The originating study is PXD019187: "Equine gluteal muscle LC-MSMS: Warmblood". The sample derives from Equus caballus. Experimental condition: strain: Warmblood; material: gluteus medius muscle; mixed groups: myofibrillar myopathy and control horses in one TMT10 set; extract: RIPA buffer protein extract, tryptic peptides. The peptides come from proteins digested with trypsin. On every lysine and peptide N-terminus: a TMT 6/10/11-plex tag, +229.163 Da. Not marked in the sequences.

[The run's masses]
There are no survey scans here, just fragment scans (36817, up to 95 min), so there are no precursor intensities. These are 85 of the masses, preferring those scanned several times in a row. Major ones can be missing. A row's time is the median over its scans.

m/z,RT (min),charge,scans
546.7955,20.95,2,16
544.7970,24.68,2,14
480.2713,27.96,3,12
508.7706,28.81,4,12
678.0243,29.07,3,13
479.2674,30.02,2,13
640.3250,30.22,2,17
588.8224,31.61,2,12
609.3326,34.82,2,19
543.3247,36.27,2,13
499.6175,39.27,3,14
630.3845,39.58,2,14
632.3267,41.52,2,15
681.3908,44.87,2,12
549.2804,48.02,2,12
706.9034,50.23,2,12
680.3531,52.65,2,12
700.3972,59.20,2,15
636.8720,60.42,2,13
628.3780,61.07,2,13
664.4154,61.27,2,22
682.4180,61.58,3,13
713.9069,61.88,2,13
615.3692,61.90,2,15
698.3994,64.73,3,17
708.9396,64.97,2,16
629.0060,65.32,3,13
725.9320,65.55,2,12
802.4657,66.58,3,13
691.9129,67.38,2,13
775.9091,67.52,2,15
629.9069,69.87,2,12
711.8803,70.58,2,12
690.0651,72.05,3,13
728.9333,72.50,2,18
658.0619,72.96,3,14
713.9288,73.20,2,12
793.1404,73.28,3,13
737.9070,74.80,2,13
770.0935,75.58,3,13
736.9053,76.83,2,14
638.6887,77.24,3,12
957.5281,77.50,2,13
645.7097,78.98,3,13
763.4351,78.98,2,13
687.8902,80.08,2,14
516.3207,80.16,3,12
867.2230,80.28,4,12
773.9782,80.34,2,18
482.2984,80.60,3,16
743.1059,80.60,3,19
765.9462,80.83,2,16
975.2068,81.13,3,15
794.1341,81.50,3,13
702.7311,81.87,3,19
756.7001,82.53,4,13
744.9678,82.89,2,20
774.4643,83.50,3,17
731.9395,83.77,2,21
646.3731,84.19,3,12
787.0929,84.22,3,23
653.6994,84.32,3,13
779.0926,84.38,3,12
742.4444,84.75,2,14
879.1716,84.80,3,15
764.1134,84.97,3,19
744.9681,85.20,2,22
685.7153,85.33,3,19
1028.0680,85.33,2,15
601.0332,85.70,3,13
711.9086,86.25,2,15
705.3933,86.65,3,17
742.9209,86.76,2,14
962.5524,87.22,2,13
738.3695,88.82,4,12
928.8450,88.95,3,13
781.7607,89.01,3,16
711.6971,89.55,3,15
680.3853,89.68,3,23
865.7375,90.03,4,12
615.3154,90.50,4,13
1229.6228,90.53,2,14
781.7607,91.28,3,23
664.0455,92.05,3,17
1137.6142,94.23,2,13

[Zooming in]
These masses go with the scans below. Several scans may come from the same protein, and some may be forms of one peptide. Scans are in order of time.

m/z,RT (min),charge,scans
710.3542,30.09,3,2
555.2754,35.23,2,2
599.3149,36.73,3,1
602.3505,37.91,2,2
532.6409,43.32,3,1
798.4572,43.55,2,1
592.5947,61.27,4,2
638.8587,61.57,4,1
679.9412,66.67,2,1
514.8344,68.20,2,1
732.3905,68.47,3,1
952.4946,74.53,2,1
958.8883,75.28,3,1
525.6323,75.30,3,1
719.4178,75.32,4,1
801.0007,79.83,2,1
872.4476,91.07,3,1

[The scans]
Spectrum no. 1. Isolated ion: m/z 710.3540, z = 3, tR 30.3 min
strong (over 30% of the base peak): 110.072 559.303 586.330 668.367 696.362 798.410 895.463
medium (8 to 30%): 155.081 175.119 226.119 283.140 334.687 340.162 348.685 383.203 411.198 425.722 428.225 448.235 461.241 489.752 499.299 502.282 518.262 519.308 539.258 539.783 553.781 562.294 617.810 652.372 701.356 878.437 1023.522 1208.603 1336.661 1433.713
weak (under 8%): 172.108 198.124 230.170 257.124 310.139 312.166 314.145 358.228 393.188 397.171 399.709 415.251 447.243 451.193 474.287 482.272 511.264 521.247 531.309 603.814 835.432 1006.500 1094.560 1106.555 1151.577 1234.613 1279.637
Assignment: GAGSGHPGAGGAQPPDSPAGVR
Match probability: 99%
Annotated peaks: {"895.463": "y9", "696.362": "b6", "559.303": "b5", "586.330": "y6", "668.367": "a6", "110.072": "immonium H", "798.410": "y8", "425.722": "b8 2+", "348.685": "b6 2+", "518.262": "b11 2+", "553.781": "b12 2+", "155.081": "internal PG", "175.119": "y1", "411.198": "internal PGAGGA", "226.119": "internal QP", "448.235": "y9 2+", "1208.603": "y13", "502.282": "b4", "617.810": "b13 2+", "340.162": "internal PGAGG", "499.299": "y5", "461.241": "b9 2+", "878.437": "y9-NH3", "283.140": "internal PGAG", "1433.713": "y16", "701.356": "y7", "489.752": "b10 2+", "1023.522": "y10", "1336.661": "y15", "531.309": "a5", "230.170": "intact tag", "1151.577": "y12", "1094.560": "y11", "1234.613": "b13", "1006.500": "y10-NH3", "358.228": "b2", "1279.637": "y14", "397.171": "internal PPDS", "310.139": "internal PPD", "399.709": "y8 2+", "415.251": "b3", "198.124": "internal QP-CO", "314.145": "internal GGAQ", "482.272": "y5-NH3", "1106.555": "b12", "257.124": "internal GAQ", "474.287": "a4"}

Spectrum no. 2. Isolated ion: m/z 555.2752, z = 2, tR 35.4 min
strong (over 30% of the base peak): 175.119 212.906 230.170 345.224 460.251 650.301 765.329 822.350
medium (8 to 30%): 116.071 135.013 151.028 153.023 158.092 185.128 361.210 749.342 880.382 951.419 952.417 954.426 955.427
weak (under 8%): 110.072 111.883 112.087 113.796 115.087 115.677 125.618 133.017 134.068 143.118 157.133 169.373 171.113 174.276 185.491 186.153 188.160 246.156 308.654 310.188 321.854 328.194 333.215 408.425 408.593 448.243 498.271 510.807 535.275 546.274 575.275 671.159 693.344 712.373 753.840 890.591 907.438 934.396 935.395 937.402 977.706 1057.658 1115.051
Assignment: MSSDDGIR
Match probability: 99%
Annotated peaks: {"345.224": "y3", "175.119": "y1", "460.251": "y4", "230.170": "intact tag", "765.329": "b5", "822.350": "b6", "650.301": "b4", "158.092": "y1-NH3", "361.210": "b1", "749.342": "y7", "333.215": "a1", "535.275": "b3", "112.087": "immonium R-NH3", "448.243": "b2", "143.118": "internal GI-CO", "546.274": "parent-H2O 2+", "575.275": "y5", "171.113": "internal GI", "328.194": "y3-NH3"}

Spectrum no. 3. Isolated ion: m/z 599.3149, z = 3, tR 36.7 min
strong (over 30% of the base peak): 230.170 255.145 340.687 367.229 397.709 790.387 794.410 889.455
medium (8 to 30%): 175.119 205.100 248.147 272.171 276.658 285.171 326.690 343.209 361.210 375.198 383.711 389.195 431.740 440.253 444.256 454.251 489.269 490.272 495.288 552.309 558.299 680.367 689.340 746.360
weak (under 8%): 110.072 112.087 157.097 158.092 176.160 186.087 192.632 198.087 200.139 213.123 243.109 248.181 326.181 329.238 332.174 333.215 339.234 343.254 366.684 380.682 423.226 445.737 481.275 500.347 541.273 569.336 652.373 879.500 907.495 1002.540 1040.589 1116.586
Assignment: HQGQNLVTMNTAPR
Match probability: 99%
Annotated peaks: {"397.709": "b5 2+", "790.387": "y7", "367.229": "b1", "340.687": "b4 2+", "889.455": "y8", "230.170": "intact tag", "255.145": "y2-NH3", "794.410": "b5", "389.195": "b5-NH3 2+", "558.299": "y5", "454.251": "b6 2+", "552.309": "b3", "495.288": "b2", "689.340": "y6", "680.367": "b4", "272.171": "y2", "175.119": "y1", "276.658": "b3 2+", "444.256": "y4", "248.147": "b2 2+", "343.209": "y3", "339.234": "a1", "1002.540": "y9", "907.495": "b6", "158.092": "y1-NH3", "110.072": "immonium H", "879.500": "a6", "186.087": "internal QG", "541.273": "y5-NH3", "332.174": "b4-NH3 2+", "112.087": "immonium R-NH3", "243.109": "internal QN", "326.181": "y3-NH3", "445.737": "b6-NH3 2+", "652.373": "a4", "1116.586": "y10"}

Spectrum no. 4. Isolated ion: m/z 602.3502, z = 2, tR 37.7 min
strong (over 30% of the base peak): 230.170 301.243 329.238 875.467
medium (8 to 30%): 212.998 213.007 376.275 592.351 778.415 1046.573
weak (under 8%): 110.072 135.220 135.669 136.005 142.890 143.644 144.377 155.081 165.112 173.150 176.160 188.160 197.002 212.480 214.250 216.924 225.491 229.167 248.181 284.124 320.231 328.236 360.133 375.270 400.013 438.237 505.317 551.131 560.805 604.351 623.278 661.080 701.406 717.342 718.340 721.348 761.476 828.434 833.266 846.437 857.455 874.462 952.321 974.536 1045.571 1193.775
Assignment: VPGESEK
Match probability: 99%
Annotated peaks: {"230.170": "intact tag", "875.467": "y6", "329.238": "b1", "301.243": "a1", "376.275": "y1", "592.351": "y3", "778.415": "y5", "438.237": "y6 2+", "857.455": "y6-H2O", "505.317": "y2", "828.434": "b6", "284.124": "internal PGE", "155.081": "internal PG"}

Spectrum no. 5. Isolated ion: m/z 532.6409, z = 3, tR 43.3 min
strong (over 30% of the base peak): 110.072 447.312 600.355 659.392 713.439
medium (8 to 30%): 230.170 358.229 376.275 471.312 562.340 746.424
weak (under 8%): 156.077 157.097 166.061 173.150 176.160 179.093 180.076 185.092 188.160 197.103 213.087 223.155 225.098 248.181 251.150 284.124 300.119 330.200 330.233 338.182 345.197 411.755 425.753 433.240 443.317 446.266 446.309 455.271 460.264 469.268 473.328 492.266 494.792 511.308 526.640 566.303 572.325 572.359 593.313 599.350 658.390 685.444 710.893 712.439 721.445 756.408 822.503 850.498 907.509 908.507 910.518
Assignment: QLEIHSPDAK
Match probability: 99%
Annotated peaks: {"110.072": "immonium H", "600.355": "b3", "713.439": "b4", "447.312": "y2", "659.392": "y4", "230.170": "intact tag", "562.340": "y3", "746.424": "y5", "358.229": "b1", "471.312": "b2", "376.275": "y1", "225.098": "internal HS", "685.444": "a4", "572.359": "a3", "425.753": "b5 2+", "330.200": "y4 2+", "433.240": "y6-H2O 2+", "185.092": "internal SP", "213.087": "internal PD", "526.640": "parent-H2O 3+", "251.150": "internal IH", "157.097": "internal SP-CO", "469.268": "b6 2+", "850.498": "b5", "443.317": "a2", "330.233": "a1", "300.119": "internal SPD", "822.503": "a5", "197.103": "internal HS-CO", "566.303": "b8-H2O 2+", "338.182": "internal IHS", "223.155": "internal IH-CO", "284.124": "internal PDA", "460.264": "b6-H2O 2+"}

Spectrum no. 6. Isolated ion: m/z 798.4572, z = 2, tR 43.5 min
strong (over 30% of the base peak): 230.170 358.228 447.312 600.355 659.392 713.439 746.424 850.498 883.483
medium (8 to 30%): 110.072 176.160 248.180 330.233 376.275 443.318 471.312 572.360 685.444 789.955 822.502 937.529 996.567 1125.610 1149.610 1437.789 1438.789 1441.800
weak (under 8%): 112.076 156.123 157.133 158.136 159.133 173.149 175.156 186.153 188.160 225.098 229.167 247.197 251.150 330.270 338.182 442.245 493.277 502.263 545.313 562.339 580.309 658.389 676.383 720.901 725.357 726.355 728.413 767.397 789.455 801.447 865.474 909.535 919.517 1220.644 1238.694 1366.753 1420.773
Same neutral mass as scan 5, at another charge and at about the same time. The peaks in common include scan 5's b3, b4, b5, y1, y2, y3, y4 and y5.
Assignment: QLEIHSPDAK
Match probability: 99%
Annotated peaks: {"600.355": "b3", "447.312": "y2", "230.170": "intact tag", "659.392": "y4", "358.228": "b1", "746.424": "y5", "713.439": "b4", "883.483": "y6", "850.498": "b5", "471.312": "b2", "937.529": "b6", "376.275": "y1", "330.233": "a1", "110.072": "immonium H", "1149.610": "b8", "572.360": "a3", "789.955": "parent-NH3 2+", "996.567": "y7", "822.502": "a5", "685.444": "a4", "443.318": "a2", "1125.610": "y8", "789.455": "parent-H2O 2+", "1238.694": "y9", "225.098": "internal HS", "909.535": "a6", "865.474": "y6-H2O", "562.339": "y3", "919.517": "b6-H2O", "728.413": "y5-H2O", "1220.644": "b9", "338.182": "internal IHS", "251.150": "internal IH", "545.313": "y3-NH3", "442.245": "y6 2+", "493.277": "internal LEIH"}

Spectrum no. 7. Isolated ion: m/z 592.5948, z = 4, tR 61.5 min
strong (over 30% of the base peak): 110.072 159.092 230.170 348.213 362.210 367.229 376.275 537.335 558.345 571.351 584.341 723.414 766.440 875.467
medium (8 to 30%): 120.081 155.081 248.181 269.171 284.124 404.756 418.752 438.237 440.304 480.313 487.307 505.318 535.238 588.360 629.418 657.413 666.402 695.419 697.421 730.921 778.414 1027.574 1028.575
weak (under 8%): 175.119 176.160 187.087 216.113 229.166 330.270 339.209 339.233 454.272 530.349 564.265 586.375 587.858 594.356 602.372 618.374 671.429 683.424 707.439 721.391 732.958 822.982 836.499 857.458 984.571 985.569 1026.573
Compared with scan 4, the neutral mass is about 1163.66 Da heavier. The peaks in common include scan 4's y1, y2, y5, y6 and y6 2+.
Assignment: HLGWLAEKVPGESEK
Match probability: 99%
Annotated peaks: {"230.170": "intact tag", "875.467": "y6", "537.335": "b3", "159.092": "immonium W", "110.072": "immonium H", "376.275": "y1", "723.414": "b4", "558.345": "internal AEK", "367.229": "b1", "766.440": "y10 2+", "362.210": "b4 2+", "778.414": "y5", "418.752": "b5 2+", "697.421": "b8 2+", "695.419": "a4", "480.313": "b2", "487.307": "y2-H2O", "505.318": "y2", "657.413": "internal AEKV", "730.921": "y9 2+", "438.237": "y6 2+", "269.171": "b3 2+", "155.081": "internal PG", "666.402": "y8 2+", "284.124": "internal PGE", "822.982": "y11 2+", "721.391": "y4", "586.375": "internal EKV", "671.429": "internal LAEK", "454.272": "b6 2+", "683.424": "internal EKVP", "339.233": "a1", "836.499": "b5", "857.458": "y6-H2O"}

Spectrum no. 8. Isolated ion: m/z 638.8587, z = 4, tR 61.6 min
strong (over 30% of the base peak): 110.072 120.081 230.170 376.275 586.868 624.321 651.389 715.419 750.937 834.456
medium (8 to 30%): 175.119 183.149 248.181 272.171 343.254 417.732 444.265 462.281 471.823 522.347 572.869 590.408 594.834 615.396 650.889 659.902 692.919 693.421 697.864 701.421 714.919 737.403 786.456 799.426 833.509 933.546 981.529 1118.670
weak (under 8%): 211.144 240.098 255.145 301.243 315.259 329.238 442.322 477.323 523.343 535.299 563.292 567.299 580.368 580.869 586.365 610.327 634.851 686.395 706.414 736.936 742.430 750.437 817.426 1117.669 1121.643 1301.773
Assignment: KLLETEEQAAFPLGGTHPR
Match probability: 99%
Annotated peaks: {"120.081": "immonium F", "715.419": "b8 2+", "834.456": "y8", "230.170": "intact tag", "651.389": "b7 2+", "624.321": "y6", "586.868": "b6 2+", "750.937": "b9 2+", "110.072": "immonium H", "737.403": "y7", "183.149": "internal PL-CO", "417.732": "y8 2+", "786.456": "b10 2+", "175.119": "y1", "272.171": "y2", "471.823": "b4 2+", "522.347": "b5 2+", "981.529": "y9", "211.144": "internal PL", "1301.773": "b7", "563.292": "internal PLGGTH", "567.299": "y5", "817.426": "y8-NH3", "706.414": "b8-H2O 2+", "742.430": "b9-NH3 2+", "255.145": "y2-NH3"}

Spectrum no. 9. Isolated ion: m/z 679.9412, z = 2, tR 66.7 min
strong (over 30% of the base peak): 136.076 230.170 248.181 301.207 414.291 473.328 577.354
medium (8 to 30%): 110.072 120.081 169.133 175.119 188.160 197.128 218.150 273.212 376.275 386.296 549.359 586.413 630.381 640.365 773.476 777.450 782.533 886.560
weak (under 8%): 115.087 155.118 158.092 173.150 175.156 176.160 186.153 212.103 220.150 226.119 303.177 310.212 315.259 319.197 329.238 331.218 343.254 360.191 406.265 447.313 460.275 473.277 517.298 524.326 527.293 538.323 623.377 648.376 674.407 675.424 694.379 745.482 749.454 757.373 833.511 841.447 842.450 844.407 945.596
Assignment: ALYPVIPK
Match probability: 99%
Annotated peaks: {"230.170": "intact tag", "473.328": "y2", "414.291": "b2", "301.207": "b1", "577.354": "b3", "136.076": "immonium Y", "376.275": "y1", "782.533": "y5", "273.212": "a1", "773.476": "b5", "586.413": "y3", "386.296": "a2", "197.128": "internal PV", "549.359": "a3", "886.560": "b6", "169.133": "internal PV-CO", "745.482": "a5", "310.212": "internal PVI", "360.191": "internal YPV", "674.407": "b4", "473.277": "internal LYPV", "945.596": "y6"}

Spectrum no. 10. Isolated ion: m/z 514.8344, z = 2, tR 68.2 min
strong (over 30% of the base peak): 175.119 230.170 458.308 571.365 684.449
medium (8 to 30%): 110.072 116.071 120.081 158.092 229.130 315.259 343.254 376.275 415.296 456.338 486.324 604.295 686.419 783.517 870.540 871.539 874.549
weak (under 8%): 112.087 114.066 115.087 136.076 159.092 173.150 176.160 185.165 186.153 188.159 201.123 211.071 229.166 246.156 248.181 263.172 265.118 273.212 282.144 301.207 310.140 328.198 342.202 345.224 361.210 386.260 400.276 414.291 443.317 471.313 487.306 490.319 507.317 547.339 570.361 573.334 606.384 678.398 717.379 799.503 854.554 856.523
Assignment: LLDIVAR
Match probability: 90%
Annotated peaks: {"230.170": "intact tag", "571.365": "b3", "175.119": "y1", "458.308": "y4", "684.449": "b4", "343.254": "b1", "158.092": "y1-NH3", "783.517": "b5", "229.130": "y2-NH3", "315.259": "a1", "686.419": "y6", "456.338": "b2", "573.334": "y5", "112.087": "immonium R-NH3", "246.156": "y2", "342.202": "internal LDI", "328.198": "y3-NH3", "345.224": "y3", "854.554": "b6"}

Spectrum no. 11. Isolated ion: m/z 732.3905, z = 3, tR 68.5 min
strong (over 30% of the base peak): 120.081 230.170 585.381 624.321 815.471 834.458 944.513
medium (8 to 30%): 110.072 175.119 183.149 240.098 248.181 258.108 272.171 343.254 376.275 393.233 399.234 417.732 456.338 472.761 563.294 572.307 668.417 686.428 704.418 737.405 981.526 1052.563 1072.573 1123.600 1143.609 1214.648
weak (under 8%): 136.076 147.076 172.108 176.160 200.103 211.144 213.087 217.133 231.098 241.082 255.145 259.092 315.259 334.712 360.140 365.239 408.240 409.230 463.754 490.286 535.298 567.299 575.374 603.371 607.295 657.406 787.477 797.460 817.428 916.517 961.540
Relative to scan 8, the neutral mass is about 357.26 Da lighter. Recurring here: that scan's y1, y2, y5, y6, y7, y8, y8 2+ and y9. Shifted by that mass: scan 8's b7 to 944.513 (b6 here).
Assignment: LLETEEQAAFPLGGTHPR
Match probability: 99%
Annotated peaks: {"834.458": "y8", "815.471": "b5", "120.081": "immonium F", "624.321": "y6", "944.513": "b6", "230.170": "intact tag", "585.381": "b3", "686.428": "b4", "110.072": "immonium H", "737.405": "y7", "981.526": "y9", "183.149": "internal PL-CO", "1072.573": "b7", "272.171": "y2", "1143.609": "b8", "1052.563": "y10", "240.098": "internal EQ-H2O", "417.732": "y8 2+", "258.108": "internal EQ", "456.338": "b2", "1214.648": "b9", "668.417": "b4-H2O", "175.119": "y1", "343.254": "b1", "1123.600": "y11", "563.294": "internal PLGGTH", "211.144": "internal PL", "817.428": "y8-NH3", "259.092": "internal EE", "241.082": "internal EE-H2O", "797.460": "b5-H2O", "787.477": "a5", "567.299": "y5", "409.230": "y3", "916.517": "a6", "200.103": "internal QA", "231.098": "internal ET", "255.145": "y2-NH3", "607.295": "y6-NH3", "315.259": "a1", "213.087": "internal ET-H2O", "360.140": "internal ETE", "172.108": "internal QA-CO"}

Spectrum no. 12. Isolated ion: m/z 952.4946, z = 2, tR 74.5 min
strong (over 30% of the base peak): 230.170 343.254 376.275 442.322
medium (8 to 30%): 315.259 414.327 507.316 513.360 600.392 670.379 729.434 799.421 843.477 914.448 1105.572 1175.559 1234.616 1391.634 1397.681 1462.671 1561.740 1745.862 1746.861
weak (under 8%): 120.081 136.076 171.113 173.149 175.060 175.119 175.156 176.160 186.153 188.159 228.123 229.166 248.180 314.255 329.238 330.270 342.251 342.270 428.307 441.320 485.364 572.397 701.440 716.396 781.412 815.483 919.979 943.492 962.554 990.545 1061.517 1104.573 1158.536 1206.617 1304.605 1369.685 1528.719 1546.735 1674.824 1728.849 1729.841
Assignment: LVASENFDEYMK
Match probability: 99%
Annotated peaks: {"230.170": "intact tag", "343.254": "b1", "442.322": "b2", "376.275": "y1", "315.259": "a1", "513.360": "b3", "799.421": "y4", "1105.572": "b8", "507.316": "y2", "670.379": "y3", "1462.671": "y10", "1391.634": "y9", "843.477": "b6", "1561.740": "y11", "729.434": "b5", "1234.616": "b9", "600.392": "b4", "914.448": "y5", "1175.559": "y7", "1397.681": "b10", "414.327": "a2", "1061.517": "y6", "1304.605": "y8", "943.492": "parent-H2O 2+", "990.545": "b7", "1528.719": "b11", "701.440": "a5", "136.076": "immonium Y", "781.412": "y4-H2O", "485.364": "a3", "120.081": "immonium F", "962.554": "a7", "1206.617": "a9", "1369.685": "a10", "572.397": "a4", "1158.536": "y7-NH3", "171.113": "internal VA", "815.483": "a6"}

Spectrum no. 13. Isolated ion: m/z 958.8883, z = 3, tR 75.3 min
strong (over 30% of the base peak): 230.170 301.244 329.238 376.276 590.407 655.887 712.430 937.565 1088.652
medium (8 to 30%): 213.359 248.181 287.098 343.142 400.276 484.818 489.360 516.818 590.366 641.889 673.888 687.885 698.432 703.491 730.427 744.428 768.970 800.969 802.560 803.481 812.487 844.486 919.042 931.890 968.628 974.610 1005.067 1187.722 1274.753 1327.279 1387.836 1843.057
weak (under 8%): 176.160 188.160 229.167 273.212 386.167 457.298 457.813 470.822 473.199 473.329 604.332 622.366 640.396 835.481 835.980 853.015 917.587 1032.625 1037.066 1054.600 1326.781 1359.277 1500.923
Assignment: VAGM[Oxidation]AKPNMIISVNGDVITIK
Match probability: 99%
Annotated peaks: {"230.170": "intact tag", "376.276": "y1", "590.407": "y3", "301.244": "a1", "937.565": "parent-CH4SO 3+", "329.238": "b1", "1088.652": "y8", "703.491": "y4", "1274.753": "y10", "489.360": "y2", "687.885": "b9 2+", "802.560": "y5", "744.428": "b10 2+", "974.610": "y7", "1387.836": "y11", "844.486": "b12 2+", "800.969": "b11 2+", "516.818": "b6 2+", "968.628": "b6-CH4SO", "400.276": "b2", "1843.057": "y15", "1187.722": "y9", "287.098": "internal NGD", "343.142": "internal PNM", "622.366": "b8 2+", "386.167": "internal VNGD", "835.980": "b12-NH3 2+", "917.587": "y6", "1037.066": "b16 2+", "835.481": "b12-H2O 2+", "457.298": "b3", "1032.625": "b6", "604.332": "b4", "1500.923": "y12", "640.396": "internal AKPN"}

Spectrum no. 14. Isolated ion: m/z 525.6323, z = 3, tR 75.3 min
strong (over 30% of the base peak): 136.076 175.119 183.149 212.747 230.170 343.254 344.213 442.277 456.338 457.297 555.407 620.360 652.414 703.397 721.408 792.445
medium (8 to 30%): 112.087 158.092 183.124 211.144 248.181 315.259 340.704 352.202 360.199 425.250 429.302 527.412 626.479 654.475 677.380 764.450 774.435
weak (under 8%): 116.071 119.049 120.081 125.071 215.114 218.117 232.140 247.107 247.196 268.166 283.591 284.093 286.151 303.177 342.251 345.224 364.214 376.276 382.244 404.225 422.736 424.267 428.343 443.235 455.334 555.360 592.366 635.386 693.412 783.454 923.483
Assignment: NLYTAMPLPIGR
Match probability: 99%
Annotated peaks: {"652.414": "y6", "136.076": "immonium Y", "442.277": "y4", "183.149": "internal PL-CO", "457.297": "b2", "175.119": "y1", "721.408": "b4", "230.170": "intact tag", "703.397": "b4-H2O", "792.445": "b5", "620.360": "b3", "344.213": "b1", "211.144": "internal PL", "425.250": "y4-NH3", "429.302": "a2", "112.087": "immonium R-NH3", "774.435": "b5-H2O", "158.092": "y1-NH3", "764.450": "a5", "345.224": "y3", "555.360": "y5", "232.140": "y2", "783.454": "y7", "424.267": "y4-H2O", "635.386": "y6-NH3", "268.166": "internal PIG", "592.366": "a3", "923.483": "b6", "215.114": "y2-NH3", "693.412": "a4"}

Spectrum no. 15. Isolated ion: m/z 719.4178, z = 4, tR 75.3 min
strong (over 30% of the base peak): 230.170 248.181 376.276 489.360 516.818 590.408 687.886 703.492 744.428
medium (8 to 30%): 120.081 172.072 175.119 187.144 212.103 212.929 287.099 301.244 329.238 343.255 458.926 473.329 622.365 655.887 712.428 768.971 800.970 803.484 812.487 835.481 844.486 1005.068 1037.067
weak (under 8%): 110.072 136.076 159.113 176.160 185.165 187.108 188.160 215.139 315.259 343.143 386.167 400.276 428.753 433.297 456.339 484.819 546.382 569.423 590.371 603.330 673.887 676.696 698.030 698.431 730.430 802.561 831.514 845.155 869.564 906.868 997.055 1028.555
Same neutral mass as scan 13, at another charge and at about the same time. Recurring here: that scan's b11 2+, b12 2+, b16 2+, y1, y2, y3, y4 and y5.
Assignment: VAGM[Oxidation]AKPNMIISVNGDVITIK
Match probability: 99%
Annotated peaks: {"376.276": "y1", "590.408": "y3", "230.170": "intact tag", "516.818": "b6 2+", "489.360": "y2", "703.492": "y4", "744.428": "b10 2+", "687.886": "b9 2+", "800.970": "b11 2+", "844.486": "b12 2+", "1037.067": "b16 2+", "329.238": "b1", "835.481": "b12-H2O 2+", "622.365": "b8 2+", "212.103": "internal PN", "287.099": "internal NGD", "187.144": "internal IT-CO", "301.244": "a1", "172.072": "internal NG", "187.108": "internal SV", "1028.555": "b16-NH3 2+", "159.113": "internal SV-CO", "802.561": "y5", "215.139": "internal IT", "343.143": "internal PNM", "386.167": "internal VNGD", "400.276": "b2"}

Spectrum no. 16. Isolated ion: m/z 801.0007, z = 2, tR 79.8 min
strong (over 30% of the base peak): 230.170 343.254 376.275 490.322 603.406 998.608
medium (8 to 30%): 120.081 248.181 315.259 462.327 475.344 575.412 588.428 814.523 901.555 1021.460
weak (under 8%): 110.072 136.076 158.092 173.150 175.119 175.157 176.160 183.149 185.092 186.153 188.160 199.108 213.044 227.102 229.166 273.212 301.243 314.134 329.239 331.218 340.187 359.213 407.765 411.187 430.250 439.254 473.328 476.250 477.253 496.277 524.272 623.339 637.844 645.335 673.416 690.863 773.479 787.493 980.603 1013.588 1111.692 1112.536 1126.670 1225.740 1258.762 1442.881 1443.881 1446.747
Assignment: LFIPSPEIVK
Match probability: 99%
Annotated peaks: {"230.170": "intact tag", "490.322": "b2", "998.608": "y7", "343.254": "b1", "603.406": "b3", "376.275": "y1", "814.523": "y5", "315.259": "a1", "475.344": "y2", "575.412": "a3", "462.327": "a2", "588.428": "y3", "120.081": "immonium F", "901.555": "y6", "411.187": "internal PSPE", "227.102": "internal PE", "340.187": "internal PEI", "787.493": "b5", "524.272": "internal PSPEI", "1111.692": "y8", "1258.762": "y9", "1013.588": "b7", "185.092": "internal PS", "623.339": "internal PSPEIV", "1126.670": "b8", "980.603": "y7-H2O", "439.254": "internal PEIV", "199.108": "internal PE-CO", "1225.740": "b9", "314.134": "internal SPE", "407.765": "y5 2+"}

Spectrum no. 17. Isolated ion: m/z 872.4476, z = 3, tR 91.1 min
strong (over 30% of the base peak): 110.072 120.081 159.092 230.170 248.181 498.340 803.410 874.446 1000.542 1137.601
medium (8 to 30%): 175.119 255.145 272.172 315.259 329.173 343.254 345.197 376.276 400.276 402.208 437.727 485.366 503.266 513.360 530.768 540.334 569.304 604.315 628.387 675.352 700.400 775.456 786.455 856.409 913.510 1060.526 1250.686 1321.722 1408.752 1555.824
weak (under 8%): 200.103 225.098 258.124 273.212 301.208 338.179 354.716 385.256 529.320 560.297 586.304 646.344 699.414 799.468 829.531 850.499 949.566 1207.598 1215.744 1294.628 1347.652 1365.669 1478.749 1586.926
Assignment: DSATAQAWFSAIHSNVSDLLPR
Match probability: 99%
Annotated peaks: {"159.092": "immonium W", "110.072": "immonium H", "874.446": "b7", "230.170": "intact tag", "1000.542": "y9", "498.340": "y4", "1137.601": "y10", "803.410": "b6", "120.081": "immonium F", "675.352": "b5", "604.315": "b4", "1060.526": "b8", "569.304": "y10 2+", "1408.752": "y13", "913.510": "y8", "272.172": "y2", "255.145": "y2-NH3", "175.119": "y1", "1250.686": "y11", "1555.824": "y14", "1321.722": "y12", "700.400": "y6", "503.266": "b3", "345.197": "b1", "799.468": "y7", "1365.669": "b11", "225.098": "internal HS", "1294.628": "b10", "200.103": "internal AQ", "258.124": "internal AW", "338.179": "internal IHS", "586.304": "b4-H2O", "1478.749": "b12", "1347.652": "b11-H2O", "560.297": "y10-H2O 2+", "1207.598": "b9", "385.256": "y3"}

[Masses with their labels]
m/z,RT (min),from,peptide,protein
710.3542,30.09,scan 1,GAGSGHPGAGGAQPPDSPAGVR,SNTB1
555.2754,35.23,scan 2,MSSDDGIR,SNTB1
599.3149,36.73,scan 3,HQGQNLVTMNTAPR,G6PC1
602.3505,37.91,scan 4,VPGESEK,SNTB1
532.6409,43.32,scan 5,QLEIHSPDAK,SNTB1
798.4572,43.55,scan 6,QLEIHSPDAK,SNTB1
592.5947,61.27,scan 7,HLGWLAEKVPGESEK,SNTB1
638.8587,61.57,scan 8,KLLETEEQAAFPLGGTHPR,G6PC1
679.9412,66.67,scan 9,ALYPVIPK,PNPT1
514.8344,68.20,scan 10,LLDIVAR,-
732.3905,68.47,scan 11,LLETEEQAAFPLGGTHPR,G6PC1
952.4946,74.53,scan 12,LVASENFDEYMK,FABP4
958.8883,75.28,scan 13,VAGM[Oxidation]AKPNMIISVNGDVITIK,FABP4
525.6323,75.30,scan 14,NLYTAMPLPIGR,AGO2
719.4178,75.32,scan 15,VAGM[Oxidation]AKPNMIISVNGDVITIK,FABP4
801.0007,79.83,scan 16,LFIPSPEIVK,PNPT1
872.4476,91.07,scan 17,DSATAQAWFSAIHSNVSDLLPR,SNTB1

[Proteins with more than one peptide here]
- Scans 1, 2, 4, 5, 6, 7 and 17: 6 peptides of Syntrophin beta 1 (SNTB1, A0A5F5PNE8). These scans cover residues 71-92, 300-309, 318-339, 361-375 and 524-531 of its 574 residues.
- Scans 3, 8 and 11: 3 peptides of Amine oxidase (G6PC1, F7DLT3). These scans cover residues 202-215 and 595-613 of its 791 residues.
- Scans 9 and 16: 2 peptides of Polyribonucleotide nucleotidyltransferase 1, mitochondrial (PNPT1, F6TCK1). These scans cover residues 276-285 and 457-464 of its 819 residues.
- Scans 12, 13 and 15: 2 peptides of Fatty acid binding protein 4 (FABP4, A0A3Q2L425). These scans cover residues 11-22 and 33-53 of its 183 residues.